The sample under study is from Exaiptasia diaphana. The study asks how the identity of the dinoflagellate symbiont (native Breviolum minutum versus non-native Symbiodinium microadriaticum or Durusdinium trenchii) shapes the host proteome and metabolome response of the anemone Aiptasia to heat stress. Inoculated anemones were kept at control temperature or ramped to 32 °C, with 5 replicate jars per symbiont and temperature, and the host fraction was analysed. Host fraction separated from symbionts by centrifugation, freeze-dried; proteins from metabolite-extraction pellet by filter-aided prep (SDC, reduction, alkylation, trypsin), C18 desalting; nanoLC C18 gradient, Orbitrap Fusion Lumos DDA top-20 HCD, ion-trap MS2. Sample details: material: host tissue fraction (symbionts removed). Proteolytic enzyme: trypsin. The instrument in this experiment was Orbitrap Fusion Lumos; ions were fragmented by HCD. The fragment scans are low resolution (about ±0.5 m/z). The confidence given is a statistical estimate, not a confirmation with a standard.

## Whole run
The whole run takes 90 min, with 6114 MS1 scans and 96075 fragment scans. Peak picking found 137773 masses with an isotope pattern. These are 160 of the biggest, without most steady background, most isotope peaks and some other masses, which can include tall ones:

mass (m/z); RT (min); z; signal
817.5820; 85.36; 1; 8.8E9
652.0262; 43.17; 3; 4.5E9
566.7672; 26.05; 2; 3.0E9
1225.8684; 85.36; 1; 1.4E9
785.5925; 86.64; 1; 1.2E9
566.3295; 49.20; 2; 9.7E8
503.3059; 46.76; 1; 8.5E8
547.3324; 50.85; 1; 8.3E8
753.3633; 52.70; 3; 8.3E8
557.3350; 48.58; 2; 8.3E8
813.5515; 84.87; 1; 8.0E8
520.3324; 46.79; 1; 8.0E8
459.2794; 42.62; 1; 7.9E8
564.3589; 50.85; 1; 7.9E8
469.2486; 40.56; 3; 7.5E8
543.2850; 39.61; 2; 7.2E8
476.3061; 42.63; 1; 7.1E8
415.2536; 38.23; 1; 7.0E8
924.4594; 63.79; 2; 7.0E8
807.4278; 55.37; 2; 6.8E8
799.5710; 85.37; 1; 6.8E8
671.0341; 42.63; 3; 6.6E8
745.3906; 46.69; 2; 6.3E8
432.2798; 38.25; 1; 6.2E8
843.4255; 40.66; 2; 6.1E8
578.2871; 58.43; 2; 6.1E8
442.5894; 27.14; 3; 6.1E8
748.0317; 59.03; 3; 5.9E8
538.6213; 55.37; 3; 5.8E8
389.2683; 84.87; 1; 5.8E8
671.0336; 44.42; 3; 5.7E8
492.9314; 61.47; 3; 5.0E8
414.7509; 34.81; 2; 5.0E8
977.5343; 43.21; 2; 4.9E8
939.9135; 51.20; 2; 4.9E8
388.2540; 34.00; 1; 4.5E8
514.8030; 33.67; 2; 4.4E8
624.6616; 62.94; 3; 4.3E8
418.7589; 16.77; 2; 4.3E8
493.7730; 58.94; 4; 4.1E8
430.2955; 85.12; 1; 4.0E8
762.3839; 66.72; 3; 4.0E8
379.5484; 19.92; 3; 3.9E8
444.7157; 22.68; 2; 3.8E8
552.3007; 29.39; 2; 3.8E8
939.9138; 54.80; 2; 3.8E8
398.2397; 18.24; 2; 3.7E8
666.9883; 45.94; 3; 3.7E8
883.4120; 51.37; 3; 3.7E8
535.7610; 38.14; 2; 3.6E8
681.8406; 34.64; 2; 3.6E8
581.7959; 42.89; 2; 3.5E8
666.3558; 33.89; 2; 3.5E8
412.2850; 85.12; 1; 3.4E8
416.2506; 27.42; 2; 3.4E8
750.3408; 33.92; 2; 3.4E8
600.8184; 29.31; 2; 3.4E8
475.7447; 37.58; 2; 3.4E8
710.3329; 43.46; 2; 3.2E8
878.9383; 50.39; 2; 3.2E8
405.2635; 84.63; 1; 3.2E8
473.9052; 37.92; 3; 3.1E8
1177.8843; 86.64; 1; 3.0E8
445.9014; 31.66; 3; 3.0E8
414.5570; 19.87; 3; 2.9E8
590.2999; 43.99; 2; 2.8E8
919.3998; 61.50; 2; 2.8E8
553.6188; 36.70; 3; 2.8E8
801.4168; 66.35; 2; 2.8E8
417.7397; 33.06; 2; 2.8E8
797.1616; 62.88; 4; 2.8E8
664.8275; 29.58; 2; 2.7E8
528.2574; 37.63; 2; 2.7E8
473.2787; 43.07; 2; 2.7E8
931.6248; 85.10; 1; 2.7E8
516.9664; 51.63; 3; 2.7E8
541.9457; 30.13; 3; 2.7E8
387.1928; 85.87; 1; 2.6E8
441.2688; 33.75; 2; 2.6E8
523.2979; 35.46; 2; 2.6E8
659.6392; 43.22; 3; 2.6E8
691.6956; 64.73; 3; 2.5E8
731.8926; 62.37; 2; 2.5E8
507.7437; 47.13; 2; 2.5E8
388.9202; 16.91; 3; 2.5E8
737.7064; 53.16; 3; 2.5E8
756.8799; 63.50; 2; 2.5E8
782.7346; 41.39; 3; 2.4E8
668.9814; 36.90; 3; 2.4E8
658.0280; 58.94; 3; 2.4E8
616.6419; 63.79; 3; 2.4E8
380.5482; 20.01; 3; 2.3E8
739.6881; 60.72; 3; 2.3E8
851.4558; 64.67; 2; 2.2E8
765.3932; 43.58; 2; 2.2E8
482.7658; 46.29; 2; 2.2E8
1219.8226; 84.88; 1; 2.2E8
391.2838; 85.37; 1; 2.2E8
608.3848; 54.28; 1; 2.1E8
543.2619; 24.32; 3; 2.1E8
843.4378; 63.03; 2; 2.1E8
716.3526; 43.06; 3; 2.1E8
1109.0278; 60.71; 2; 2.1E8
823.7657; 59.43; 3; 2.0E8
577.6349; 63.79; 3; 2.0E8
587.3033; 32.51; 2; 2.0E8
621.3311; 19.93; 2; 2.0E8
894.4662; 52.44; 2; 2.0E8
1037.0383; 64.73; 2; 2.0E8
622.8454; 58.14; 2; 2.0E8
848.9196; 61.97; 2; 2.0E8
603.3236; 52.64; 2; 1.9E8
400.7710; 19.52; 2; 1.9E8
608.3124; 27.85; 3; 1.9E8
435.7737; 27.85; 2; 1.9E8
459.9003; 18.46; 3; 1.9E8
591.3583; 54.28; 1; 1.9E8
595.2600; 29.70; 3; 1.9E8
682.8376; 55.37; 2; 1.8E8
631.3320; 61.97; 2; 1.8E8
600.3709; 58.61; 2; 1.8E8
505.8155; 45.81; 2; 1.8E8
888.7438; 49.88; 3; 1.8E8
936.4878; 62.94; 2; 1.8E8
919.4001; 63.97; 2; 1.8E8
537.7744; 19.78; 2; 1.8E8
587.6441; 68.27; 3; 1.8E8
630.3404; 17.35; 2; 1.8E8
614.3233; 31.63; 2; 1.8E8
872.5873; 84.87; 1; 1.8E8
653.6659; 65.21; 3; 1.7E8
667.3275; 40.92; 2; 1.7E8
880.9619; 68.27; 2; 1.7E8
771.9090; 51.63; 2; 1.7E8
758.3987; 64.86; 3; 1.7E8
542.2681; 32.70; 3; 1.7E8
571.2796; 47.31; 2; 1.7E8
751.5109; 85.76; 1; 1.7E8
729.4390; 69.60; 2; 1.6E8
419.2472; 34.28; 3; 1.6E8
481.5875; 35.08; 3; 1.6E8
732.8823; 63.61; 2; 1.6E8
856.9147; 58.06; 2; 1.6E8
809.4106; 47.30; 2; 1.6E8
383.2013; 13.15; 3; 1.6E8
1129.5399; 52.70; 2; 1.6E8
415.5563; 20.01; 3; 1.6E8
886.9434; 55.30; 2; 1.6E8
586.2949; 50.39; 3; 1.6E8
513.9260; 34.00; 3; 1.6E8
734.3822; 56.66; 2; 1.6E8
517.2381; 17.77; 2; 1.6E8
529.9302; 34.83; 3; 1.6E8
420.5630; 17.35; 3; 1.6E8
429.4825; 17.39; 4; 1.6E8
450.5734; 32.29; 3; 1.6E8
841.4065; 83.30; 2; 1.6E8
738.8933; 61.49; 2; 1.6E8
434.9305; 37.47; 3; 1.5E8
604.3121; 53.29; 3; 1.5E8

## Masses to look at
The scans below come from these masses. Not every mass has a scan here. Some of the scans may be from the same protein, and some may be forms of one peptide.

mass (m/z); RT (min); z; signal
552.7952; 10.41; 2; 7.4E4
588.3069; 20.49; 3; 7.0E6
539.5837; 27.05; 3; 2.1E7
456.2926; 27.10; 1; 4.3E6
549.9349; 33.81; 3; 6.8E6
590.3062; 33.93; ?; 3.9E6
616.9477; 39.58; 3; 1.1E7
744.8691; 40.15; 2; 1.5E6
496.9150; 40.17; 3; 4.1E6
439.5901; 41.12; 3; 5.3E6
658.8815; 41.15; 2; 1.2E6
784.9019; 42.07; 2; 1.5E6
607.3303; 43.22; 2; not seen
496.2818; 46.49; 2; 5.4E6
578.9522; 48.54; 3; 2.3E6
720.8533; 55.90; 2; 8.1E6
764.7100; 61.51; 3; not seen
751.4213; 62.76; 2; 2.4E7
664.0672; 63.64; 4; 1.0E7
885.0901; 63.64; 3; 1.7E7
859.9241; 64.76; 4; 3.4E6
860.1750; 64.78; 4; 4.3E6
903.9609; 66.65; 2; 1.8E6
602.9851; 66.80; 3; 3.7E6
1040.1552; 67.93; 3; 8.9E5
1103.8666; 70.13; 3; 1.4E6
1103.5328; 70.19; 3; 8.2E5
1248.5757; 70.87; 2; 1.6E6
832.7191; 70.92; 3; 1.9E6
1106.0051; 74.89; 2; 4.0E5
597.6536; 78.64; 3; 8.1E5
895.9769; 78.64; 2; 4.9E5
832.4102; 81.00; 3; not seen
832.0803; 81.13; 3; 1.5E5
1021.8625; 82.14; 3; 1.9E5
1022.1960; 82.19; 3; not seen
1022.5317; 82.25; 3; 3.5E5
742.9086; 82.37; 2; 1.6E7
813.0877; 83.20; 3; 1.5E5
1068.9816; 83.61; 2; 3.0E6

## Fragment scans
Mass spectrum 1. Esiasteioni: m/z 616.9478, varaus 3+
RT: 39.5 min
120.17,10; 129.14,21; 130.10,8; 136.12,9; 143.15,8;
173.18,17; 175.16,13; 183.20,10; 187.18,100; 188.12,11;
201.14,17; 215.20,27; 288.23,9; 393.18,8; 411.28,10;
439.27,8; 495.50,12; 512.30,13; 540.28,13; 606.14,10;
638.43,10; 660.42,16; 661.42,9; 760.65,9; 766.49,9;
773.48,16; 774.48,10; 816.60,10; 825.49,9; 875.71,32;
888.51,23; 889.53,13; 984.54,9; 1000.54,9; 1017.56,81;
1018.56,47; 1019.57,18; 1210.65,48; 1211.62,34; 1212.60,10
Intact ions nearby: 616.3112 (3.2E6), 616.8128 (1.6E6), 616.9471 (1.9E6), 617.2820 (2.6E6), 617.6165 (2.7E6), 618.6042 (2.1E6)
Candidate: VTEDGHPEFAQWNYR
Certainty: secure, 99%
Source protein: Uncharacterized protein (A0A913X4C4)
Marked peaks: 120.17 = F immonium, 136.12 = Y immonium, 173.18 = a2, 175.16 = y1, 183.20 = b2-H2O, 201.14 = b2, 606.14 = y9(2+) or b11(2+), 638.43 = y4, 760.65 = y12(2+), 766.49 = y5, 875.71 = y14(2+), 984.54 = y7, 1210.65 = y9

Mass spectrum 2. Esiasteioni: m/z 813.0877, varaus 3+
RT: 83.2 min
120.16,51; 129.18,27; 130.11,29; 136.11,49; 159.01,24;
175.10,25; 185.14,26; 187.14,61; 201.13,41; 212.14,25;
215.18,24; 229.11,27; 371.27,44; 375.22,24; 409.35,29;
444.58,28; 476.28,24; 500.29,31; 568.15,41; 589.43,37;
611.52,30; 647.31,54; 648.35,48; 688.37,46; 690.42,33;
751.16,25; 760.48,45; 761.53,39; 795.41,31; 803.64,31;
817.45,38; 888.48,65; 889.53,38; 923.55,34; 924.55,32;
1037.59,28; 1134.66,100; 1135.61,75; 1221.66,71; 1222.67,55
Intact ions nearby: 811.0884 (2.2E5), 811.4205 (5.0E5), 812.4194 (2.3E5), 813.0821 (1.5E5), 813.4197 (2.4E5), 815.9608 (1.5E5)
Candidate: DVPAGSYIVEAISPNYLFEPVR picked at isotope +1
Certainty: secure, 99%
Source protein: ER membrane protein complex subunit 7 beta-sandwich domain-containing protein (A0A913XF92)
Marked peaks: 120.16 = F immonium, 136.11 = Y immonium, 175.10 = y1, 187.14 = a2, 215.18 = b2, 371.27 = y3, 500.29 = y4, 611.52 = y10(2+), 647.31 = y5, 690.42 = b7, 760.48 = y6, 817.45 = y14(2+), 923.55 = y7, 1037.59 = y8, 1134.66 = y9, 1135.61 = y9 isotope, 1221.66 = y10, 1222.67 = y10 isotope

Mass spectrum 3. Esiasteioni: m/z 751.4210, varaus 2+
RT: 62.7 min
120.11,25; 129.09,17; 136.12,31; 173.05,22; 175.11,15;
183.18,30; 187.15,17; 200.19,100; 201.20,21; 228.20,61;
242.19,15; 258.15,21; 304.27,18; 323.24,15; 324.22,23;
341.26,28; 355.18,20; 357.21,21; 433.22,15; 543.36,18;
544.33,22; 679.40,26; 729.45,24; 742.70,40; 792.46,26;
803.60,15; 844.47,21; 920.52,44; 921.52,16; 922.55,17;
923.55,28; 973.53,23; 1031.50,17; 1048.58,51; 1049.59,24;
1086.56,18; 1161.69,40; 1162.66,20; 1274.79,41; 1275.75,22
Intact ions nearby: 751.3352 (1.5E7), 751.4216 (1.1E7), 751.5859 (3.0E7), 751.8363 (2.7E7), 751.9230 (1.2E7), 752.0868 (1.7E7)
Candidate: QVLLQQLFVEER
Certainty: secure, 99%
Source protein: Uncharacterized protein (A0A913X4C4)
Marked peaks: 120.11 = F immonium, 175.11 = y1, 200.19 = a2, 228.20 = b2, 304.27 = y2, 323.24 = b3-H2O, 324.22 = b3-NH3, 341.26 = b3, 433.22 = y3, 679.40 = y5, 742.70 = parent-H2O(2+), 792.46 = y6, 920.52 = y7, 921.52 = y7 isotope, 1031.50 = y8-NH3, 1048.58 = y8, 1049.59 = y8 isotope, 1161.69 = y9, 1162.66 = y9 isotope, 1274.79 = y10, 1275.75 = y10 isotope

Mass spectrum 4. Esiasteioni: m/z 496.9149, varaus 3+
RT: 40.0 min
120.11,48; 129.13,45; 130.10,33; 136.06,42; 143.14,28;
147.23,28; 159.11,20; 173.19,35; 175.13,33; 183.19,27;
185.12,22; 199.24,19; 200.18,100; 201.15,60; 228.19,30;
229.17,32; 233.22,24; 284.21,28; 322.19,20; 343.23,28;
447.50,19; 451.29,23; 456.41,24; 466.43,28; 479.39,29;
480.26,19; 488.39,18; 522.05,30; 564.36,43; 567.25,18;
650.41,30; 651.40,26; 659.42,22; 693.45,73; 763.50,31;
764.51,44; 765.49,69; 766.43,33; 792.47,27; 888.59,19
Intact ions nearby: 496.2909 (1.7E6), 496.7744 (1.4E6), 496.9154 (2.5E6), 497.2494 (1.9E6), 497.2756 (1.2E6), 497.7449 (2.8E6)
Candidate: NNEAEVEEWLKK
Certainty: favoured, 65%
Other possibilities: something else (outside chance, 35%)
Source protein: Aminopeptidase (A0A913YIF1), if the peptide is right
Marked peaks: 129.13 = y1-H2O, 147.23 = y1, 159.11 = W immonium, 229.17 = b2, 466.43 = y7(2+)

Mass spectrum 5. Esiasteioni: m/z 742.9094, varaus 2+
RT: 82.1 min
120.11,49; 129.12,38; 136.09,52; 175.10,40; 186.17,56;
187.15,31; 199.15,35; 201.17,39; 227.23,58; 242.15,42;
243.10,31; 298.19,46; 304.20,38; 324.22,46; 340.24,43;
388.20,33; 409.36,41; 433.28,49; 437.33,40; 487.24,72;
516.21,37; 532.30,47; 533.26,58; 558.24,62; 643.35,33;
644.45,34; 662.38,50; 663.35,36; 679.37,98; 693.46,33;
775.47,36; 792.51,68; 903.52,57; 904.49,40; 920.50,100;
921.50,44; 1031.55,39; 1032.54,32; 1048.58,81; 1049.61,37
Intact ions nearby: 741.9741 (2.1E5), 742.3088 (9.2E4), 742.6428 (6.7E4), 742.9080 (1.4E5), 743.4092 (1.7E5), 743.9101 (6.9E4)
Against scan 3, this peptide measures about 17.02 Da lighter. Recurring here: scan 3's y1, y2, y3, y5, y6, y7 and y8. Shifted by that mass: scan 3's b3 to 324.22.
Candidate: [-17.0265]-QVLLQQLFVEER
Certainty: secure, 99%
Source protein: Uncharacterized protein (A0A913X4C4)
Marked peaks: 120.11 = F immonium, 175.10 = y1, 304.20 = y2, 324.22 = b3, 433.28 = y3, 437.33 = b4, 532.30 = y4, 679.37 = y5, 693.46 = b6, 792.51 = y6, 920.50 = y7, 921.50 = y7 isotope, 1048.58 = y8, 1049.61 = y8 isotope

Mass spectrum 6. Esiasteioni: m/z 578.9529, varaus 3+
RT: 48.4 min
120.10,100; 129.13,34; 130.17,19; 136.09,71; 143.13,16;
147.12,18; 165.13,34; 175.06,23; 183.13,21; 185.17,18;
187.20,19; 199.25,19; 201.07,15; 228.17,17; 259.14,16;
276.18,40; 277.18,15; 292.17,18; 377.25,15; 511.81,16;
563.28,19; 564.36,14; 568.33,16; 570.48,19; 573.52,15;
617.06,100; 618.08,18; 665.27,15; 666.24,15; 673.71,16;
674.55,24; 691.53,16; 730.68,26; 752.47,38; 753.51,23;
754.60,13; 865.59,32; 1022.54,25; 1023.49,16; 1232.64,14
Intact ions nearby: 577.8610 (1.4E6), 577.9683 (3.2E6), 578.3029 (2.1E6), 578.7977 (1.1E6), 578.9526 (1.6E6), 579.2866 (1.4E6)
Candidate: FQINPIDTDKWSDR
Certainty: secure, 99%
Source protein: Uncharacterized protein (A0A913X4C4)
Marked peaks: 120.10 = F immonium, 175.06 = y1, 259.14 = b2-NH3, 276.18 = b2, 377.25 = y3, 511.81 = y8(2+), 563.28 = y4, 568.33 = y9(2+), 617.06 = y10(2+), 673.71 = y11(2+), 691.53 = y5, 730.68 = y12(2+), 1022.54 = y8, 1023.49 = y8 isotope, 1232.64 = y10

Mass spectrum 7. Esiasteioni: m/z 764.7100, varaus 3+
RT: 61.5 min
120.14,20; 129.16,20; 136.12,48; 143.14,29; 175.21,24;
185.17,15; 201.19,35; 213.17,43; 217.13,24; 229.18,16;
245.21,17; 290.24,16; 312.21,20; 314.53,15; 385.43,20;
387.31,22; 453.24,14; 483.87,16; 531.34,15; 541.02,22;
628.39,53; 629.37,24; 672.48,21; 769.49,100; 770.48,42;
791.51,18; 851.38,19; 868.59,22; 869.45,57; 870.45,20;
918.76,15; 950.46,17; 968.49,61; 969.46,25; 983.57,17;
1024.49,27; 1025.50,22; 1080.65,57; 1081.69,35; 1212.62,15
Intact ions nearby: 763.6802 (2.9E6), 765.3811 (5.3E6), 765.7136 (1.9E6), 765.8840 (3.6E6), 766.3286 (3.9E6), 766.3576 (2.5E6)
Candidate: EWHATEDVPFPDVPPEVLSK
Certainty: probable, 90%
Source protein: Uncharacterized protein (A0A913X4C4)
Marked peaks: 120.14 = F immonium, 129.16 = y1-H2O, 217.13 = y2-NH3, 385.43 = y7(2+), 453.24 = b3, 541.02 = y10(2+), 672.48 = y6, 769.49 = y7, 770.48 = y7 isotope, 851.38 = b7-H2O, 868.59 = y8, 869.45 = b7, 870.45 = b7 isotope, 950.46 = b8-H2O, 968.49 = b8, 969.46 = b8 isotope, 983.57 = y9, 1080.65 = y10, 1081.69 = y10 isotope, 1212.62 = b10

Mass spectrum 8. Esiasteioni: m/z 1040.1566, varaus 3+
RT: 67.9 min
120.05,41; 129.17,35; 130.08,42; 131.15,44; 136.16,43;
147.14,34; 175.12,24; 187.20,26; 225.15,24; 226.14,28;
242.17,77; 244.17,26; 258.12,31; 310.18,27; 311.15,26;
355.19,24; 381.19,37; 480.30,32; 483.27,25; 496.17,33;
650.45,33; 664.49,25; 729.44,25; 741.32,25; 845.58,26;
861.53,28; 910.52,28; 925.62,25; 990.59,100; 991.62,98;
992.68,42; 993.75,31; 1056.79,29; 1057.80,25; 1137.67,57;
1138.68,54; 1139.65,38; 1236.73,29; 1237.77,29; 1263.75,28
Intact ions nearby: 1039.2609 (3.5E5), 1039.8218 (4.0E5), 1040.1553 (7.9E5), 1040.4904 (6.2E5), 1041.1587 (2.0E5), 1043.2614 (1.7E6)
Candidate: LQEQM[+15.9949]GGDDVTHLYDYVFPENGLVAYK picked at isotope +1
Certainty: favoured, 75%
Other possibilities: LQEQM[+15.9949]GGDDVTHLYDYVFPEN[+0.9840]GLVAYK (outside chance, 10%)
Either deamidation, or the instrument picked a heavier isotope.
Source protein: Phosphomannomutase (A0A913X9Q1)
Marked peaks for the leading candidate: 120.05 = F immonium, 129.17 = y1-H2O, 136.16 = Y immonium, 147.14 = y1, 225.15 = b2-NH3, 242.17 = b2, 310.18 = y2, 381.19 = y3, 480.30 = y4, 650.45 = y6, 664.49 = b12(2+), 990.59 = y9, 1137.67 = y10, 1236.73 = y11, 1237.77 = y11 isotope

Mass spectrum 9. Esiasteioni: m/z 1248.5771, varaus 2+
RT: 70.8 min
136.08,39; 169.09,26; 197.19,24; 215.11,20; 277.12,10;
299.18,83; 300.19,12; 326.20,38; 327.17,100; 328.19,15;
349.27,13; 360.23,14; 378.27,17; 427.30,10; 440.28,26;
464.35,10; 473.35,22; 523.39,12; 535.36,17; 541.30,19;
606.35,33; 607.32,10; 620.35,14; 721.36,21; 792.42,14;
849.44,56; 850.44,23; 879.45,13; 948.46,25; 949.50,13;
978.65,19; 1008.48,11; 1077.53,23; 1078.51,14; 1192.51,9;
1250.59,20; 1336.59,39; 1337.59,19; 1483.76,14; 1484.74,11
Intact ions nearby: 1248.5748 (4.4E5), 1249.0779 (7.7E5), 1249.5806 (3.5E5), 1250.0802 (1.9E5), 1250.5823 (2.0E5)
Candidate: YYLTPVEFFSGDEVGADAADTTK
Certainty: secure, 99%
Source protein: Uncharacterized protein (A0A913X4C4)
Marked peaks: 299.18 = a2, 327.17 = b2, 349.27 = y3, 440.28 = b3, 464.35 = y4, 523.39 = b4-H2O, 535.36 = y5, 541.30 = b4, 606.35 = y6, 607.32 = y6 isotope, 620.35 = b5-H2O, 721.36 = y7, 792.42 = y8, 849.44 = y9, 850.44 = y9 isotope, 948.46 = y10, 949.50 = y10 isotope, 978.65 = y19(2+), 1077.53 = y11, 1078.51 = y11 isotope, 1192.51 = y12, 1336.59 = y14, 1337.59 = y14 isotope, 1483.76 = y15, 1484.74 = y15 isotope

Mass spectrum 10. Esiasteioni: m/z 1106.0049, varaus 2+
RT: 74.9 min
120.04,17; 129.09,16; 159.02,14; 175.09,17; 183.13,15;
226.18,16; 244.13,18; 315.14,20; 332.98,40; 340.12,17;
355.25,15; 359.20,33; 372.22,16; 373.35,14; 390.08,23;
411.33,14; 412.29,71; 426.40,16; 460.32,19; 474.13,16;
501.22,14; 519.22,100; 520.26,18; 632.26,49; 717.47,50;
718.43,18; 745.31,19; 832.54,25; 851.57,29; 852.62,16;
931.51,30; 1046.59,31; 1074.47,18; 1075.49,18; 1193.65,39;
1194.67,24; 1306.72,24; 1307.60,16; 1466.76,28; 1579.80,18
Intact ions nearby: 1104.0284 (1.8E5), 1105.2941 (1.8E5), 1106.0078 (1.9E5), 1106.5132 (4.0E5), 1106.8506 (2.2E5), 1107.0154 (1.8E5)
Candidate: [+57.0215]-C[+57.0215]DGEILC[+57.0215]LFDVDGTVTPSR
Certainty: favoured, 70%
Other possibilities: something else (outside chance, 30%)
Source protein: Phosphomannomutase (A0A913X9Q1), if the peptide is right
Marked peaks: 120.04 = F immonium, 175.09 = y1, 244.13 = y2-H2O, 315.14 = b2-H2O, 332.98 = b2, 359.20 = y3, 372.22 = b3-H2O, 390.08 = b3, 460.32 = y4, 501.22 = b4-H2O, 519.22 = b4, 520.26 = b4 isotope, 632.26 = b5, 717.47 = y7, 718.43 = y7 isotope, 745.31 = b6, 832.54 = y8, 931.51 = y9, 1046.59 = y10, 1193.65 = y11, 1194.67 = y11 isotope, 1306.72 = y12, 1307.60 = y12 isotope, 1466.76 = y13, 1579.80 = y14

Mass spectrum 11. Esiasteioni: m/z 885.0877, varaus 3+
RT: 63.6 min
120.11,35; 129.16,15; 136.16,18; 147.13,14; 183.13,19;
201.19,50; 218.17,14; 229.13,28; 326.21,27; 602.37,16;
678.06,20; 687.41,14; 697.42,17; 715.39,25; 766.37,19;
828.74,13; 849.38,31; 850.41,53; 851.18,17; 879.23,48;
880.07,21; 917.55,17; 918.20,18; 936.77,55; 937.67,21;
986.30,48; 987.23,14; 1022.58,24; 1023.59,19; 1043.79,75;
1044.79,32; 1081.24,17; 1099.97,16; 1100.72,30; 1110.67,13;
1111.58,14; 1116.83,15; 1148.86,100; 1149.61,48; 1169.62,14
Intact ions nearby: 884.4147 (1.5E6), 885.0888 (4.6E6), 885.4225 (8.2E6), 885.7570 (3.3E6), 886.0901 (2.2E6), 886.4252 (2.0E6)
Candidate: RYYLTPVEFFSGDEVGADAADTTK picked at isotope +1
Certainty: probable, 85%
Other possibilities: something else (outside chance, 15%)
Source protein: Uncharacterized protein (A0A913X4C4)
Marked peaks: 120.11 = F immonium, 129.16 = a1 or y1-H2O, 136.16 = Y immonium, 147.13 = y1, 697.42 = b5, 766.37 = a6, 849.38 = y9, 1022.58 = b8, 1023.59 = b8 isotope, 1169.62 = b9

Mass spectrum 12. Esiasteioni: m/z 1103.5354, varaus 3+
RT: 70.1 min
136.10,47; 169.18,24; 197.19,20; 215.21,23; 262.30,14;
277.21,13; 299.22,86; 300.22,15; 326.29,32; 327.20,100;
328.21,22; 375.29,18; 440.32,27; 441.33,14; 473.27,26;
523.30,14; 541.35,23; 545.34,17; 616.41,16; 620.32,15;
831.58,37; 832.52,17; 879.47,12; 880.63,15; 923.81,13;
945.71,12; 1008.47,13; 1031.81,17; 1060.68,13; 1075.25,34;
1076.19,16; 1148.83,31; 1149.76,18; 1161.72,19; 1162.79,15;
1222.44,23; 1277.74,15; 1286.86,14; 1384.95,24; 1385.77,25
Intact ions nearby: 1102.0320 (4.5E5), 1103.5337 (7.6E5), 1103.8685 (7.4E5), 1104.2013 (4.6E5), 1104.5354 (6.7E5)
Against scan 9, this peptide measures about 812.44 Da heavier. The peaks in common include that scan's b2, b3 and b4. Moved by the same mass, divided by the ion's charge: scan 9's y3 to 1161.72 (y11 here), y19(2+) to 1384.95 (y27(2+) here).
Candidate: YYLTPVEFFSGDEVGADAADTTKNTAGILDK
Certainty: secure, 99%
Source protein: Uncharacterized protein (A0A913X4C4)
Marked peaks: 136.10 = Y immonium, 262.30 = y2, 299.22 = a2, 327.20 = b2, 375.29 = y3, 440.32 = b3, 523.30 = b4-H2O, 541.35 = b4, 545.34 = y5, 616.41 = y6, 620.32 = b5-H2O, 831.58 = y8 or y17(2+), 879.47 = b16-H2O(2+), 923.81 = y27(3+), 945.71 = y19(2+), 1031.81 = y21(2+), 1060.68 = y10, 1075.25 = y22(2+), 1148.83 = y23(2+), 1161.72 = y11, 1162.79 = y11 isotope, 1222.44 = y24(2+), 1277.74 = y25-H2O(2+), 1286.86 = y25(2+), 1384.95 = y27(2+)

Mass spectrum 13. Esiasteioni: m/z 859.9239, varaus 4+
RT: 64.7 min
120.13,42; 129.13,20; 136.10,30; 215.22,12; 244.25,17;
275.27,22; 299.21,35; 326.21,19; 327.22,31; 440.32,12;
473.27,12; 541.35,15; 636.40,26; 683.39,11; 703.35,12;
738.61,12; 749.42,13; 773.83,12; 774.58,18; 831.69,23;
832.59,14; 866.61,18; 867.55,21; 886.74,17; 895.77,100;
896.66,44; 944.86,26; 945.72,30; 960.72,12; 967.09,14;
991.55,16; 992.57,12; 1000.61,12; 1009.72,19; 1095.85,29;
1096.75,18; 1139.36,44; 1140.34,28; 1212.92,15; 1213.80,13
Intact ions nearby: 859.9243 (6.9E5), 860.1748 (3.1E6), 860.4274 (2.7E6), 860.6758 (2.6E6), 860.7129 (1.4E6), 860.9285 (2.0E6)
Against scan 12, this peptide measures about 128.08 Da heavier. Shared peaks include that scan's b2, b3 and b4. Moved by the same mass, divided by the ion's charge: scan 12's y19(2+) to 1009.72 (y20(2+) here), y21(2+) to 1095.85 (y22(2+) here), y22(2+) to 1139.36 (y23(2+) here), y23(2+) to 1212.92 (y24(2+) here).
Candidate: YYLTPVEFFSGDEVGADAADTTKNTAGILDKK
Certainty: probable, 90%
Source protein: Uncharacterized protein (A0A913X4C4)
Marked peaks: 120.13 = F immonium, 129.13 = y1-H2O, 136.10 = Y immonium, 275.27 = y2, 299.21 = a2, 327.22 = b2, 440.32 = b3, 541.35 = b4, 738.61 = y14(2+), 831.69 = y16(2+), 866.61 = b7, 886.74 = y18-H2O(2+), 895.77 = y18(2+), 1009.72 = y20(2+), 1095.85 = y22(2+), 1139.36 = y23(2+), 1212.92 = y24(2+)

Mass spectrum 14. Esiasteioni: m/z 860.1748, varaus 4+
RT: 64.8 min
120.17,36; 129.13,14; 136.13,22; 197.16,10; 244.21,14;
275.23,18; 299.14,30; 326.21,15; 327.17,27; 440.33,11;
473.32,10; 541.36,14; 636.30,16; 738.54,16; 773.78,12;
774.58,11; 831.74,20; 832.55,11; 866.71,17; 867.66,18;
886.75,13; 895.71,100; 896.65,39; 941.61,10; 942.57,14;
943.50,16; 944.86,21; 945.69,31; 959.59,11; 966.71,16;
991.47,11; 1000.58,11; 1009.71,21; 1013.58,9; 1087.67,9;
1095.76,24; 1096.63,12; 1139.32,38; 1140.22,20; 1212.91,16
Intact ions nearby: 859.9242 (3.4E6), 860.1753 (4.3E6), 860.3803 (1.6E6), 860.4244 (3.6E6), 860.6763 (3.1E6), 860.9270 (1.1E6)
Candidate: YYLTPVEFFSGDEVGADAADTTKNTAGILDKK picked at isotope +1
Certainty: secure, 99%
Source protein: Uncharacterized protein (A0A913X4C4)
Marked peaks: 120.17 = F immonium, 129.13 = y1-H2O, 136.13 = Y immonium, 275.23 = y2, 299.14 = a2, 327.17 = b2, 440.33 = b3, 541.36 = b4, 738.54 = y14(2+), 831.74 = y16(2+), 866.71 = b7 or y17(2+), 886.75 = y18-H2O(2+), 895.71 = y18(2+), 941.61 = y9-H2O, 942.57 = y9-NH3, 944.86 = y19(2+), 959.59 = y9, 1009.71 = y20(2+), 1013.58 = b8, 1087.67 = y10, 1095.76 = y22(2+), 1139.32 = y23(2+), 1212.91 = y24(2+)

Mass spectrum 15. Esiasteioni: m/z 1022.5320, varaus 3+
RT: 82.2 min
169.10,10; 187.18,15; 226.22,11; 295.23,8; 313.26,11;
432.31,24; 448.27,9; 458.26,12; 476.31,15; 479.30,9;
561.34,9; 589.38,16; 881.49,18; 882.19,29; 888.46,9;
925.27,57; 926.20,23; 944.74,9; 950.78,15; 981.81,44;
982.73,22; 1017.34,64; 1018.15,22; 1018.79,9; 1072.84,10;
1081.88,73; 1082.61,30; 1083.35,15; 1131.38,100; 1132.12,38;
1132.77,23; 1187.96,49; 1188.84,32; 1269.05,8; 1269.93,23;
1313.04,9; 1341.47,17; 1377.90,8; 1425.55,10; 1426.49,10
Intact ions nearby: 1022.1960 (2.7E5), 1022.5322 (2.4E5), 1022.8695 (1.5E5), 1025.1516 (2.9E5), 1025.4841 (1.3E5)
Candidate: DVPAGSYIVEAISPNYLFEPVRVDISGR picked at isotope +2
Certainty: probable, 90%
Source protein: ER membrane protein complex subunit 7 beta-sandwich domain-containing protein (A0A913XF92)
Marked peaks: 187.18 = a2, 295.23 = b3-NH3, 432.31 = y4, 881.49 = y15(2+), 925.27 = y16(2+), 950.78 = y26(3+), 981.81 = y17(2+), 1017.34 = y18(2+), 1081.88 = y19(2+) or b20(2+), 1131.38 = y20(2+), 1187.96 = y21(2+), 1269.05 = y22(2+), 1313.04 = y23(2+), 1341.47 = y24(2+), 1425.55 = y26(2+)

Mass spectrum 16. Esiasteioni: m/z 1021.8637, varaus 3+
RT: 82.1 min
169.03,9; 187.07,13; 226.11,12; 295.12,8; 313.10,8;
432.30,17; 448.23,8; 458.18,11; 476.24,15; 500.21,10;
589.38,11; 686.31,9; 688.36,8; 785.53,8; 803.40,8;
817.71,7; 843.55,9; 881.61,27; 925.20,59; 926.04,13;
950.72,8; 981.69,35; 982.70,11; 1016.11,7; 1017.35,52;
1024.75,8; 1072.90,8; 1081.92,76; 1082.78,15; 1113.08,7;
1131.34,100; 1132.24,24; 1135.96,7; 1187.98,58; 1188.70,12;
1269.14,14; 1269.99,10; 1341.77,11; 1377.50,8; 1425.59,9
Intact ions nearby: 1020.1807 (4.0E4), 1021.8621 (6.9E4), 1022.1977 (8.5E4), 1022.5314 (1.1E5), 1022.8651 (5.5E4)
Candidate: DVPAGSYIVEAISPNYLFEPVRVDISGR
Certainty: probable, 90%
Source protein: ER membrane protein complex subunit 7 beta-sandwich domain-containing protein (A0A913XF92)
Marked peaks: 187.07 = a2, 295.12 = b3-NH3, 432.30 = y4, 500.21 = y9(2+), 785.53 = b8-H2O or y7-NH3, 803.40 = b8, 881.61 = y15(2+), 925.20 = y16(2+), 950.72 = y26(3+), 981.69 = y17(2+), 1016.11 = parent-H2O(3+), 1017.35 = y18(2+), 1024.75 = b19-H2O(2+), 1081.92 = y19(2+) or b20(2+), 1131.34 = y20(2+), 1187.98 = y21(2+), 1269.14 = y22(2+), 1425.59 = y26(2+)

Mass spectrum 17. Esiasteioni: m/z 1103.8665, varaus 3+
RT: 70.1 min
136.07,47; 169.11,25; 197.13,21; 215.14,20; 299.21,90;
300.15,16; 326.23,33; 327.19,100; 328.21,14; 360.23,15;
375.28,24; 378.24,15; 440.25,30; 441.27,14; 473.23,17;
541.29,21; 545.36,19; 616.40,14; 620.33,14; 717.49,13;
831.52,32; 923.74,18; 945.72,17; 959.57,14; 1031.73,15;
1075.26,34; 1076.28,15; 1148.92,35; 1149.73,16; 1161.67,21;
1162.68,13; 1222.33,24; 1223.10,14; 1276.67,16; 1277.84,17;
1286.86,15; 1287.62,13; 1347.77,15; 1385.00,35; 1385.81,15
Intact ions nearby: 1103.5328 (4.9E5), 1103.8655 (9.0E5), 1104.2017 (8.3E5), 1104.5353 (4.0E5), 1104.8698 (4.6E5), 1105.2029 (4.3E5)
Candidate: YYLTPVEFFSGDEVGADAADTTKNTAGILDK picked at isotope +1
Certainty: secure, 99%
Source protein: Uncharacterized protein (A0A913X4C4)
Marked peaks: 136.07 = Y immonium, 299.21 = a2, 327.19 = b2, 375.28 = y3, 440.25 = b3, 541.29 = b4, 545.36 = y5, 616.40 = y6, 620.33 = b5-H2O, 717.49 = y7, 831.52 = y8, 923.74 = y27(3+), 945.72 = y19(2+), 959.57 = y9, 1031.73 = y21(2+), 1075.26 = y22(2+), 1148.92 = y23(2+), 1161.67 = y11, 1162.68 = y11 isotope, 1222.33 = y24(2+), 1276.67 = y12, 1277.84 = y25-H2O(2+), 1286.86 = y25(2+), 1347.77 = y13, 1385.00 = y27(2+)

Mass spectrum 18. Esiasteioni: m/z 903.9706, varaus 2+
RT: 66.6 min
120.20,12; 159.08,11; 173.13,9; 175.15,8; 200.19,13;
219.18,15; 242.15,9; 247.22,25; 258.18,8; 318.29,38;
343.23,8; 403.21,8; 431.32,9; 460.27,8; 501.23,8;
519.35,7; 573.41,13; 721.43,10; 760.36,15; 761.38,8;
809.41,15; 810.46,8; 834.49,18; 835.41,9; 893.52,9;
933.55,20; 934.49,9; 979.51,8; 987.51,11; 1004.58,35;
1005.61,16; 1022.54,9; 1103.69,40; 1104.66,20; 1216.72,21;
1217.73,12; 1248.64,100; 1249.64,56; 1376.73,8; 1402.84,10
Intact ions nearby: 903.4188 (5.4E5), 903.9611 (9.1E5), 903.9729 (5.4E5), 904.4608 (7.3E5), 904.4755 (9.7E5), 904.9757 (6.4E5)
Candidate: TVGM[+15.9949]GEIVAVLNGVEFR
Certainty: secure, 99%
Source protein: Uncharacterized protein (A0A913X4C4)
Marked peaks: 120.20 = F immonium, 173.13 = a2, 175.15 = y1, 258.18 = b3, 573.41 = b6-H2O, 721.43 = y6, 834.49 = y7, 835.41 = y7 isotope, 933.55 = y8, 934.49 = y8 isotope, 987.51 = y9-NH3, 1004.58 = y9, 1005.61 = y9 isotope, 1103.69 = y10, 1104.66 = y10 isotope, 1216.72 = y11, 1217.73 = y11 isotope, 1402.84 = y13

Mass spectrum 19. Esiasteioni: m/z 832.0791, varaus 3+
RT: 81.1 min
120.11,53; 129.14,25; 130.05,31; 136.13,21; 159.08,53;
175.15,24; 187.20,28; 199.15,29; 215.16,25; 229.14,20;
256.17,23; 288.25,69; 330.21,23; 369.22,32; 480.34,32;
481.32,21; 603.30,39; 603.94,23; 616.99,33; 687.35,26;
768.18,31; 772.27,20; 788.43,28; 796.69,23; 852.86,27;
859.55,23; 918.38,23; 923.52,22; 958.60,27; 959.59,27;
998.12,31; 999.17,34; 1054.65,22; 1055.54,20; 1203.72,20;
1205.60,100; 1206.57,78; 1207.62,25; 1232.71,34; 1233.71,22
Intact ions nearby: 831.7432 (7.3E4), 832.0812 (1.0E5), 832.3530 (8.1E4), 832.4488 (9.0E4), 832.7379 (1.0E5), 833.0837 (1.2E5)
Candidate: WSLLDTLMSEIPGKDNYAGDLR
Certainty: probable, 90%
Source protein: Uncharacterized protein (A0A913X4C4)
Marked peaks: 136.13 = Y immonium, 159.08 = W immonium, 175.15 = y1, 256.17 = b2-H2O, 288.25 = y2, 369.22 = b3-H2O, 603.30 = y11(2+), 768.18 = y14(2+), 923.52 = y8, 998.12 = y18(2+), 1054.65 = y19(2+), 1205.60 = y11, 1206.57 = y11 isotope

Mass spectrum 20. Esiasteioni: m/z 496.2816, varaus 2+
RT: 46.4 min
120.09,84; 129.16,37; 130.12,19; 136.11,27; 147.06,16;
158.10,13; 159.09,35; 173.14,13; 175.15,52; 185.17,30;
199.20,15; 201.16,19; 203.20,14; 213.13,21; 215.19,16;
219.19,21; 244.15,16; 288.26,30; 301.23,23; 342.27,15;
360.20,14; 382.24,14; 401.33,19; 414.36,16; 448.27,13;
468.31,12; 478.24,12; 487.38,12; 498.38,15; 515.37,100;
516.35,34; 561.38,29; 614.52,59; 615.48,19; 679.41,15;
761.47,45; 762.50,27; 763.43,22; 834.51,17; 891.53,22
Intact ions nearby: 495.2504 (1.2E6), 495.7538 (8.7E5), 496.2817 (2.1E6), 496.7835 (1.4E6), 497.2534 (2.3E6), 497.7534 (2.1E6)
Candidate: ETFVNILR
Certainty: secure, 99%
Source protein: Phosphomannomutase (A0A913X9Q1)
Marked peaks: 120.09 = F immonium, 158.10 = y1-NH3, 175.15 = y1, 203.20 = a2, 213.13 = b2-H2O, 288.26 = y2, 360.20 = b3-H2O, 401.33 = y3, 487.38 = parent-H2O(2+), 498.38 = y4-NH3, 515.37 = y4, 516.35 = y4 isotope, 614.52 = y5, 615.48 = y5 isotope, 761.47 = y6, 762.50 = y6 isotope

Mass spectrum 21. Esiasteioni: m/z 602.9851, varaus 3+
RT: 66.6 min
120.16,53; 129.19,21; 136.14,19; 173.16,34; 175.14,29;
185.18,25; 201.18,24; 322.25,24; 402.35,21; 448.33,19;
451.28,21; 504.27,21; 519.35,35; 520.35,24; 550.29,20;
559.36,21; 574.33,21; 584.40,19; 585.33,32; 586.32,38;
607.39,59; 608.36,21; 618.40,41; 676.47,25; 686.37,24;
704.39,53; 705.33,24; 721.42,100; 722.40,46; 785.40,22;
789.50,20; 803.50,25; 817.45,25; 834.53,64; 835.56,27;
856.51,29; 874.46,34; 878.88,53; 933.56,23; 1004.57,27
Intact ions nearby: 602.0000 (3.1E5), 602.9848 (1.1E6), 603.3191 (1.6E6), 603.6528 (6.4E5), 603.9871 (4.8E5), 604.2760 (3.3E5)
The same neutral mass as scan 18, at another charge and at about the same time. The peaks in common include scan 18's y1, y6, y7, y8 and y9.
Candidate: TVGM[+15.9949]GEIVAVLNGVEFR
Certainty: secure, 99%
Source protein: Uncharacterized protein (A0A913X4C4)
Marked peaks: 120.16 = F immonium, 173.16 = a2, 175.14 = y1, 201.18 = b2, 322.25 = y2, 402.35 = b8(2+), 451.28 = y3, 550.29 = y4, 607.39 = y5, 608.36 = y5 isotope, 686.37 = b7-H2O, 704.39 = b7, 705.33 = b7 isotope, 721.42 = y6, 722.40 = y6 isotope, 785.40 = b8-H2O, 803.50 = b8, 834.53 = y7, 835.56 = y7 isotope, 856.51 = b9-H2O, 874.46 = b9, 933.56 = y8, 1004.57 = y9

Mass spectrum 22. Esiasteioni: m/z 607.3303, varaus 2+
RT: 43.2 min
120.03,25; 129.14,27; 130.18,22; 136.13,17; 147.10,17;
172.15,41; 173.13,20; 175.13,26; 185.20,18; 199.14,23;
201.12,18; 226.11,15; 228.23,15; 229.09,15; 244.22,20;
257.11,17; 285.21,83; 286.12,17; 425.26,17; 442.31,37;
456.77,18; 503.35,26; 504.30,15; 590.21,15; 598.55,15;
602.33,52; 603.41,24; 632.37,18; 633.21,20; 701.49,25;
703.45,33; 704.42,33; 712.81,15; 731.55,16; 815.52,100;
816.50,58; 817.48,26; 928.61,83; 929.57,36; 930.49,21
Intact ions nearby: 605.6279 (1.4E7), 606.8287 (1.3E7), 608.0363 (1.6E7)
Candidate: NGLINVC[+57.0215]PIGR picked at isotope +1
Certainty: secure, 99%
Source protein: Phosphomannomutase (A0A913X9Q1)
Marked peaks: 172.15 = b2, 175.13 = y1, 285.21 = b3, 425.26 = y4-NH3, 442.31 = y4, 602.33 = y5, 603.41 = y5 isotope, 701.49 = y6, 815.52 = y7, 816.50 = y7 isotope, 928.61 = y8, 929.57 = y8 isotope

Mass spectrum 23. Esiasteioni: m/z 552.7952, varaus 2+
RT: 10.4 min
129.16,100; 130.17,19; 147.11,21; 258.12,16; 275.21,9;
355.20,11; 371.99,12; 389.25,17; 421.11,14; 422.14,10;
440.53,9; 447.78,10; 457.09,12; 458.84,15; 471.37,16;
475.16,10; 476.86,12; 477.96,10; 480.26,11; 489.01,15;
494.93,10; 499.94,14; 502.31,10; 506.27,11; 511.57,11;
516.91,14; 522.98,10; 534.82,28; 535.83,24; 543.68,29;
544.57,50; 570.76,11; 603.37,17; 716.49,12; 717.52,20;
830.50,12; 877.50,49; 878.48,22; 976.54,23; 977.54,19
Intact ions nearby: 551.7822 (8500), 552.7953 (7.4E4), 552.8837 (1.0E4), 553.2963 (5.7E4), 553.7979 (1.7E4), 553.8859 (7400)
Candidate: KVC[+57.0215]NTINQK
Certainty: secure, 99%
Source protein: Uncharacterized protein (A0A913X4C4)
Marked peaks: 129.16 = y1-H2O, 147.11 = y1, 275.21 = y2, 389.25 = y3, 489.01 = y8(2+), 502.31 = b4 or y4, 603.37 = y5 or b5, 716.49 = b6, 717.52 = y6, 830.50 = b7, 877.50 = y7, 878.48 = y7 isotope, 976.54 = y8

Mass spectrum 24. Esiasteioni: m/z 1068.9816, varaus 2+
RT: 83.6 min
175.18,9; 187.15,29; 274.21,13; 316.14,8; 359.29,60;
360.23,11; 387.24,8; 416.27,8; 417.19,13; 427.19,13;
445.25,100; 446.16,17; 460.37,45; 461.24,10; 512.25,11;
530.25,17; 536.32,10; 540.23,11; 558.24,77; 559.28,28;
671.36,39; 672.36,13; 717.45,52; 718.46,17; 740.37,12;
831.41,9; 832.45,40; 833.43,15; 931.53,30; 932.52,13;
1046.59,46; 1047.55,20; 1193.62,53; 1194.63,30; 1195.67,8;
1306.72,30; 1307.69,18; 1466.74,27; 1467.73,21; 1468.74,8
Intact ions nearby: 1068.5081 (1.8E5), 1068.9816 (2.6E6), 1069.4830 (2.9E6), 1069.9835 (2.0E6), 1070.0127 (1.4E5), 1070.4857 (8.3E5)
Candidate: C[+39.9949]DGEILC[+57.0215]LFDVDGTVTPSR
Certainty: favoured, 70%
Other possibilities: something else (outside chance, 30%)
Source protein: Phosphomannomutase (A0A913X9Q1), if the peptide is right
Marked peaks: 175.18 = y1, 316.14 = b3, 359.29 = y3, 360.23 = y3 isotope, 417.19 = a4, 427.19 = b4-H2O, 445.25 = b4, 446.16 = b4 isotope, 460.37 = y4, 461.24 = y4 isotope, 530.25 = a5, 540.23 = b5-H2O, 558.24 = b5, 671.36 = b6, 672.36 = b6 isotope, 717.45 = y7, 718.46 = y7 isotope, 831.41 = b7, 832.45 = y8, 833.43 = y8 isotope, 931.53 = y9, 932.52 = y9 isotope, 1046.59 = y10, 1047.55 = y10 isotope, 1193.62 = y11, 1194.63 = y11 isotope, 1306.72 = y12, 1307.69 = y12 isotope, 1466.74 = y13, 1467.73 = y13 isotope

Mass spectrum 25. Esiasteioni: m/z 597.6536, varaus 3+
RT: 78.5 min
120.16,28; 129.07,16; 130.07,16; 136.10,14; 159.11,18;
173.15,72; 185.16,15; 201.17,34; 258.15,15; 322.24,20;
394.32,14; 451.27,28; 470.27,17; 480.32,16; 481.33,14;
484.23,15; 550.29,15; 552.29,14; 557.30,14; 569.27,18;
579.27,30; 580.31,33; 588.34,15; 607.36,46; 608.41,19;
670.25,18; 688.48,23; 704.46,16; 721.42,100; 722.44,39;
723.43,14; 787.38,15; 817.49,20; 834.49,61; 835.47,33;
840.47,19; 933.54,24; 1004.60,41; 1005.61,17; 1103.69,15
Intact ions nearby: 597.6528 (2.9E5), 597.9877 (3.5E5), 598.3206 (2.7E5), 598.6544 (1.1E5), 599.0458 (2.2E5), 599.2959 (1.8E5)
Against scan 18, the neutral mass is about 15.99 Da lighter. Recurring here: scan 18's b3, y6, y7, y8, y9 and y10.
Candidate: TVGMGEIVAVLNGVEFR
Certainty: secure, 99%
Source protein: Uncharacterized protein (A0A913X4C4)
Marked peaks: 120.16 = F immonium, 173.15 = a2, 201.17 = b2, 258.15 = b3, 322.24 = y2, 394.32 = b8(2+), 451.27 = y3, 470.27 = b10-H2O(2+), 550.29 = y4, 552.29 = y10(2+), 557.30 = b6-H2O, 607.36 = y5, 608.41 = y5 isotope, 688.48 = b7, 704.46 = y6-NH3, 721.42 = y6, 722.44 = y6 isotope, 787.38 = b8, 817.49 = y7-NH3, 834.49 = y7, 835.47 = y7 isotope, 840.47 = b9-H2O, 933.54 = y8, 1004.60 = y9, 1005.61 = y9 isotope, 1103.69 = y10

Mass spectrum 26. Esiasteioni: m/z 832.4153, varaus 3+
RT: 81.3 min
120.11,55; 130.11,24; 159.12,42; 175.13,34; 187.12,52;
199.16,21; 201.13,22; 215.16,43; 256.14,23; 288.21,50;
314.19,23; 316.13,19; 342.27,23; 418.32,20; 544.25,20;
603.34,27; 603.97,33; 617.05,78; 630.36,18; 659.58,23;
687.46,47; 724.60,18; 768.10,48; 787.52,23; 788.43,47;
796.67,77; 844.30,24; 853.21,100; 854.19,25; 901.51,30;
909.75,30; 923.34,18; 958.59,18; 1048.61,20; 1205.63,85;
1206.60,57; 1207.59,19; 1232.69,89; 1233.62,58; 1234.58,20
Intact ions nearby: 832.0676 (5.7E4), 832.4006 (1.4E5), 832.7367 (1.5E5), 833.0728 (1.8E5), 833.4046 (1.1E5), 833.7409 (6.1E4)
Candidate: WSLLDTLMSEIPGKDNYAGDLR picked at isotope +1
Certainty: probable, 90%
Source protein: Uncharacterized protein (A0A913X4C4)
Marked peaks: 159.12 = W immonium, 175.13 = y1, 256.14 = b2-H2O, 288.21 = y2, 603.34 = y11(2+), 724.60 = y13(2+), 768.10 = y14(2+), 844.30 = b15(2+), 923.34 = y8, 1205.63 = y11, 1206.60 = y11 isotope

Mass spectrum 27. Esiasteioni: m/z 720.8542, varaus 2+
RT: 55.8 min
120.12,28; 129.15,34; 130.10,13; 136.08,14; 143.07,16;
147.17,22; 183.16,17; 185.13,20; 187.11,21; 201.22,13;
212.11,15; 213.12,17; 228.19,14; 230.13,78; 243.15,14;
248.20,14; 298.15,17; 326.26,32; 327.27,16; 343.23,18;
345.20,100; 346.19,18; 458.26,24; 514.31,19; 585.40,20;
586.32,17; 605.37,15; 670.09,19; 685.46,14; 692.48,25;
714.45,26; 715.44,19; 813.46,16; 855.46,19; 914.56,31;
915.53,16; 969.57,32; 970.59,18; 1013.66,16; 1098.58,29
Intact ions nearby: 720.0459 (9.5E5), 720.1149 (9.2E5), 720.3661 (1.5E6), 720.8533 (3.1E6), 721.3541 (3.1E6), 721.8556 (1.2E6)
Candidate: DNLENYSFLPTK
Certainty: secure, 99%
Source protein: Uncharacterized protein (A0A913X4C4)
Marked peaks: 120.12 = F immonium, 129.15 = y1-H2O, 136.08 = Y immonium, 147.17 = y1, 212.11 = b2-H2O, 213.12 = b2-NH3, 230.13 = b2, 248.20 = y2, 326.26 = b3-NH3, 343.23 = b3, 345.20 = y3, 458.26 = y4, 586.32 = b5, 605.37 = y5, 692.48 = y6, 855.46 = y7, 969.57 = y8, 970.59 = y8 isotope, 1098.58 = y9

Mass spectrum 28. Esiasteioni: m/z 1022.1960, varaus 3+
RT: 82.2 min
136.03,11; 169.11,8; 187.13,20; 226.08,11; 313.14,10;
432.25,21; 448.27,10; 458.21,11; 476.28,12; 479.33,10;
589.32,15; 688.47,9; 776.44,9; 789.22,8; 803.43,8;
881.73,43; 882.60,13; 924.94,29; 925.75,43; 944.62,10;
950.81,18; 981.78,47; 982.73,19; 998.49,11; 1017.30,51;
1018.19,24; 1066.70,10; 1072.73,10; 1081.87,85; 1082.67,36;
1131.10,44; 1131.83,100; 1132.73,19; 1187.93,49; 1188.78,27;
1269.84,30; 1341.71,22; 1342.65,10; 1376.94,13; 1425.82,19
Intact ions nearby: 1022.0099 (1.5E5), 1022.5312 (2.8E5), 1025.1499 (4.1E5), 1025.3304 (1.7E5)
Candidate: DVPAGSYIVEAISPN[+0.9840]YLFEPVRVDISGR
Certainty: outside chance, 25%
Other possibilities: DVPAGSYIVEAISPNYLFEPVRVDISGR picked at isotope +1 (outside chance, 10%); something else (favoured, 65%)
Source protein: ER membrane protein complex subunit 7 beta-sandwich domain-containing protein (A0A913XF92), if the peptide is right
Marked peaks for the leading candidate: 136.03 = Y immonium, 187.13 = a2, 432.25 = y4, 803.43 = b8, 881.73 = y15(2+), 925.75 = y16(2+), 981.78 = y17(2+), 998.49 = y9, 1017.30 = y18(2+), 1081.87 = y19(2+), 1131.83 = y20(2+), 1187.93 = y21(2+), 1269.84 = y22(2+), 1341.71 = y24(2+), 1425.82 = y26(2+)

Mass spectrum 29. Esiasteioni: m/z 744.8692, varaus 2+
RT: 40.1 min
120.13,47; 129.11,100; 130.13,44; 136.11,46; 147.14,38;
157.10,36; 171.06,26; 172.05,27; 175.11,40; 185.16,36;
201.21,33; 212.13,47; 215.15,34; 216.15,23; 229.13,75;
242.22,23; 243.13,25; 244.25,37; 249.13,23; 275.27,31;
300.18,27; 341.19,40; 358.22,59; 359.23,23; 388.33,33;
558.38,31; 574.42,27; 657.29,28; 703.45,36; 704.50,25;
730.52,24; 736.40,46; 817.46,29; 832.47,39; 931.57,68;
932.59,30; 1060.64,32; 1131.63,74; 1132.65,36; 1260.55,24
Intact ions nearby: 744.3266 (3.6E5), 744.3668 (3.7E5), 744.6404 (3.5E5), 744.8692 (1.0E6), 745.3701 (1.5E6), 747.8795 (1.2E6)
Candidate: NNEAEVEEWLKK
Certainty: secure, 99%
Source protein: Aminopeptidase (A0A913YIF1)
Marked peaks: 129.11 = y1-H2O, 147.14 = y1, 201.21 = a2, 212.13 = b2-NH3, 229.13 = b2, 275.27 = y2, 341.19 = b3-NH3, 358.22 = b3, 388.33 = y3, 558.38 = b5, 574.42 = y4, 657.29 = b6, 703.45 = y5, 832.47 = y6, 931.57 = y7, 932.59 = y7 isotope, 1060.64 = y8, 1131.63 = y9, 1132.65 = y9 isotope, 1260.55 = y10

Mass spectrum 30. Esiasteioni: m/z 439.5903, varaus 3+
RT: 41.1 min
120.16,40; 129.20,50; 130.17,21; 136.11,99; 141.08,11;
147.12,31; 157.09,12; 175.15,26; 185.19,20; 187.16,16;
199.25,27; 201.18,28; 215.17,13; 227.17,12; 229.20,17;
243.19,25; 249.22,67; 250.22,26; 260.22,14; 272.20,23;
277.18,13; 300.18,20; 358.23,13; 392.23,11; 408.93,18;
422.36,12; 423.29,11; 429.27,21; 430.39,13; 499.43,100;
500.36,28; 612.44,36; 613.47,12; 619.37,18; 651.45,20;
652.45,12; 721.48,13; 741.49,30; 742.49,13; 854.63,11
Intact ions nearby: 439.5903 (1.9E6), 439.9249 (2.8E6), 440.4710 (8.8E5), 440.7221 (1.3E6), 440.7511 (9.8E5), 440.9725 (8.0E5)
Candidate: YIADLEIPVKR
Certainty: probable, 95%
Source protein: Phosphomannomutase (A0A913X9Q1)
Marked peaks: 136.11 = Y immonium, 157.09 = y1-H2O, 175.15 = y1, 249.22 = a2, 277.18 = b2, 499.43 = y4, 500.36 = y4 isotope, 612.44 = y5, 613.47 = y5 isotope, 741.49 = y6, 742.49 = y6 isotope, 854.63 = y7

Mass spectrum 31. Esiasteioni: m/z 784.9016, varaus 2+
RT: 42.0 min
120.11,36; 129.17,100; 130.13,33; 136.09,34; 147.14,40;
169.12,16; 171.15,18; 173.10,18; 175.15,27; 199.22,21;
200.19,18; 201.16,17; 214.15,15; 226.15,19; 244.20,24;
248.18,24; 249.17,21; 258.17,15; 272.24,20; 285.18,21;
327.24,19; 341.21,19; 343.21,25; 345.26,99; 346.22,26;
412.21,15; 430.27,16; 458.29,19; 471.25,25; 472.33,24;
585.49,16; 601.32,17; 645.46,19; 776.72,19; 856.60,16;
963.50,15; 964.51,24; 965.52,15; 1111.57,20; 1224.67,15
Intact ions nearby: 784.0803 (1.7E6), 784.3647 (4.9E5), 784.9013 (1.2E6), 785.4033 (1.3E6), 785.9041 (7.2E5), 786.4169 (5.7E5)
Compared with scan 27, the neutral mass is about 128.09 Da heavier. The peaks in common include scan 27's y1, y2, y3 and y4. Moved by the same mass: that scan's b3 to 471.25 (b4 here).
Candidate: KDNLENYSFLPTK
Certainty: secure, 99%
Source protein: Uncharacterized protein (A0A913X4C4)
Marked peaks: 120.11 = F immonium, 129.17 = y1-H2O, 136.09 = Y immonium, 147.14 = y1, 226.15 = b2-H2O, 244.20 = b2, 248.18 = y2, 327.24 = y3-H2O, 341.21 = b3-NH3, 345.26 = y3, 458.29 = y4, 471.25 = b4, 964.51 = b8, 965.52 = b8 isotope, 1111.57 = b9, 1224.67 = b10

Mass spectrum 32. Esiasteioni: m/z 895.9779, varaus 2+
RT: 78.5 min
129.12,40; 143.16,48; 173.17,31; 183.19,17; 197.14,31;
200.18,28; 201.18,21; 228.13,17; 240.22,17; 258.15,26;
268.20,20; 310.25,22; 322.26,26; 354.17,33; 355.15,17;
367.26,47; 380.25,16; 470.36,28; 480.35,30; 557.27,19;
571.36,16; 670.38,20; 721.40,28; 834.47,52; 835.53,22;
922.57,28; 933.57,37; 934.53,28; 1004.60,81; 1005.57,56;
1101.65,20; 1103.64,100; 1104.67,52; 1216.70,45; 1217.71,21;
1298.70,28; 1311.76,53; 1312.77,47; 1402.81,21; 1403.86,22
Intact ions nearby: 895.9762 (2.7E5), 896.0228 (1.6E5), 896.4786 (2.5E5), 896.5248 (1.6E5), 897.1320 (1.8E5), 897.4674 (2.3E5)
Same neutral mass as scan 25, in a different charge state and at about the same time. The peaks in common include that scan's b2, b3, y2, y6, y7, y8, y9 and y10.
Candidate: TVGMGEIVAVLNGVEFR
Certainty: secure, 99%
Source protein: Uncharacterized protein (A0A913X4C4)
Marked peaks: 173.17 = a2, 183.19 = b2-H2O, 201.18 = b2, 240.22 = b3-H2O, 258.15 = b3, 322.26 = y2, 557.27 = b6-H2O, 670.38 = b7-H2O, 721.40 = y6, 834.47 = y7, 835.53 = y7 isotope, 933.57 = y8, 934.53 = y8 isotope, 1004.60 = y9, 1005.57 = y9 isotope, 1103.64 = y10, 1104.67 = y10 isotope, 1216.70 = y11, 1217.71 = y11 isotope, 1402.81 = y13, 1403.86 = y13 isotope

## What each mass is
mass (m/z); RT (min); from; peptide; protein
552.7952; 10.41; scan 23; KVC[+57.0215]NTINQK; Uncharacterized protein (A0A913X4C4)
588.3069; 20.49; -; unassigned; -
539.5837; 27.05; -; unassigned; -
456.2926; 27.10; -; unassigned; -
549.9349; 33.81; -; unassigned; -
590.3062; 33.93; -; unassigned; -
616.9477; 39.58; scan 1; VTEDGHPEFAQWNYR; Uncharacterized protein (A0A913X4C4)
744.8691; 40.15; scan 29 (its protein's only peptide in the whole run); NNEAEVEEWLKK; Aminopeptidase (A0A913YIF1) (rests on one peptide)
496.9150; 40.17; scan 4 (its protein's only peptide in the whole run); NNEAEVEEWLKK (uncertain); Aminopeptidase (A0A913YIF1), if the peptide is right (rests on one peptide)
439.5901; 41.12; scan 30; YIADLEIPVKR; Phosphomannomutase (A0A913X9Q1)
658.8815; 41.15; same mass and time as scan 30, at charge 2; YIADLEIPVKR; Phosphomannomutase (A0A913X9Q1)
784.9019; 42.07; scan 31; KDNLENYSFLPTK; Uncharacterized protein (A0A913X4C4)
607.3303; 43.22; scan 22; NGLINVC[+57.0215]PIGR picked at isotope +1; Phosphomannomutase (A0A913X9Q1)
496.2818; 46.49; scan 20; ETFVNILR; Phosphomannomutase (A0A913X9Q1)
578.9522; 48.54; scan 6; FQINPIDTDKWSDR; Uncharacterized protein (A0A913X4C4)
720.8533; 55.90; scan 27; DNLENYSFLPTK; Uncharacterized protein (A0A913X4C4)
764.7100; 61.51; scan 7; EWHATEDVPFPDVPPEVLSK; Uncharacterized protein (A0A913X4C4)
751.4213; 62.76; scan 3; QVLLQQLFVEER; Uncharacterized protein (A0A913X4C4)
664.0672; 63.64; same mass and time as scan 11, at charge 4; RYYLTPVEFFSGDEVGADAADTTK picked at isotope +1; Uncharacterized protein (A0A913X4C4)
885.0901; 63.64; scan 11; RYYLTPVEFFSGDEVGADAADTTK picked at isotope +1; Uncharacterized protein (A0A913X4C4)
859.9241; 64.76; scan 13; YYLTPVEFFSGDEVGADAADTTKNTAGILDKK; Uncharacterized protein (A0A913X4C4)
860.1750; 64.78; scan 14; YYLTPVEFFSGDEVGADAADTTKNTAGILDKK picked at isotope +1; Uncharacterized protein (A0A913X4C4)
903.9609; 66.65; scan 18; TVGM[+15.9949]GEIVAVLNGVEFR; Uncharacterized protein (A0A913X4C4)
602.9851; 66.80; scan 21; TVGM[+15.9949]GEIVAVLNGVEFR; Uncharacterized protein (A0A913X4C4)
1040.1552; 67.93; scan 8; LQEQM[+15.9949]GGDDVTHLYDYVFPENGLVAYK picked at isotope +1 (uncertain); Phosphomannomutase (A0A913X9Q1)
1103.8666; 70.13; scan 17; YYLTPVEFFSGDEVGADAADTTKNTAGILDK picked at isotope +1; Uncharacterized protein (A0A913X4C4)
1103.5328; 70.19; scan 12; YYLTPVEFFSGDEVGADAADTTKNTAGILDK; Uncharacterized protein (A0A913X4C4)
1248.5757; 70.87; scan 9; YYLTPVEFFSGDEVGADAADTTK; Uncharacterized protein (A0A913X4C4)
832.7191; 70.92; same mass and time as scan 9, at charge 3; YYLTPVEFFSGDEVGADAADTTK; Uncharacterized protein (A0A913X4C4)
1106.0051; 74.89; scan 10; [+57.0215]-C[+57.0215]DGEILC[+57.0215]LFDVDGTVTPSR (uncertain); Phosphomannomutase (A0A913X9Q1), if the peptide is right
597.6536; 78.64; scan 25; TVGMGEIVAVLNGVEFR; Uncharacterized protein (A0A913X4C4)
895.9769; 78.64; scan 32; TVGMGEIVAVLNGVEFR; Uncharacterized protein (A0A913X4C4)
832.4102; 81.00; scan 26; WSLLDTLMSEIPGKDNYAGDLR picked at isotope +1; Uncharacterized protein (A0A913X4C4)
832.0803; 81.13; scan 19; WSLLDTLMSEIPGKDNYAGDLR; Uncharacterized protein (A0A913X4C4)
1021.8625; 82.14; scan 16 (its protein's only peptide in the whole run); DVPAGSYIVEAISPNYLFEPVRVDISGR; ER membrane protein complex subunit 7 beta-sandwich domain-containing protein (A0A913XF92) (rests on one peptide)
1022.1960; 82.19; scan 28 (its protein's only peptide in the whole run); DVPAGSYIVEAISPN[+0.9840]YLFEPVRVDISGR (only a guess); ER membrane protein complex subunit 7 beta-sandwich domain-containing protein (A0A913XF92), if the peptide is right (rests on one peptide)
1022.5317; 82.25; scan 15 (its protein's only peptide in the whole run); DVPAGSYIVEAISPNYLFEPVRVDISGR picked at isotope +2; ER membrane protein complex subunit 7 beta-sandwich domain-containing protein (A0A913XF92) (rests on one peptide)
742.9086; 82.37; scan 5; [-17.0265]-QVLLQQLFVEER; Uncharacterized protein (A0A913X4C4)
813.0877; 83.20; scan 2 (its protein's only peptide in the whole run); DVPAGSYIVEAISPNYLFEPVR picked at isotope +1; ER membrane protein complex subunit 7 beta-sandwich domain-containing protein (A0A913XF92) (rests on one peptide)
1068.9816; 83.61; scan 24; C[+39.9949]DGEILC[+57.0215]LFDVDGTVTPSR (uncertain); Phosphomannomutase (A0A913X9Q1), if the peptide is right

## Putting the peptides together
- Scans 1, 3, 5, 6, 7, 9, 11, 12, 13, 14, 17, 18, 19, 21, 23, 25, 26, 27, 31 and 32: 13 peptides of Uncharacterized protein (A0A913X4C4). These scans cover residues 57-68, 112-128, 145-164, 246-258, 262-276, 318-331, 337-358, 434-442 and 504-536 of its 704 residues.
- Scans 2, 15 and 16: 2 peptides of ER membrane protein complex subunit 7 beta-sandwich domain-containing protein (A0A913XF92). These scans cover residues 74-101 of its 229 residues. Scan 28 may belong here too.
- Scans 8, 20, 22 and 30: 4 peptides of Phosphomannomutase (A0A913X9Q1). These scans cover residues 55-81, 110-120, 128-138 and 159-166 of its 251 residues. Scans 10 and 24 may belong here too.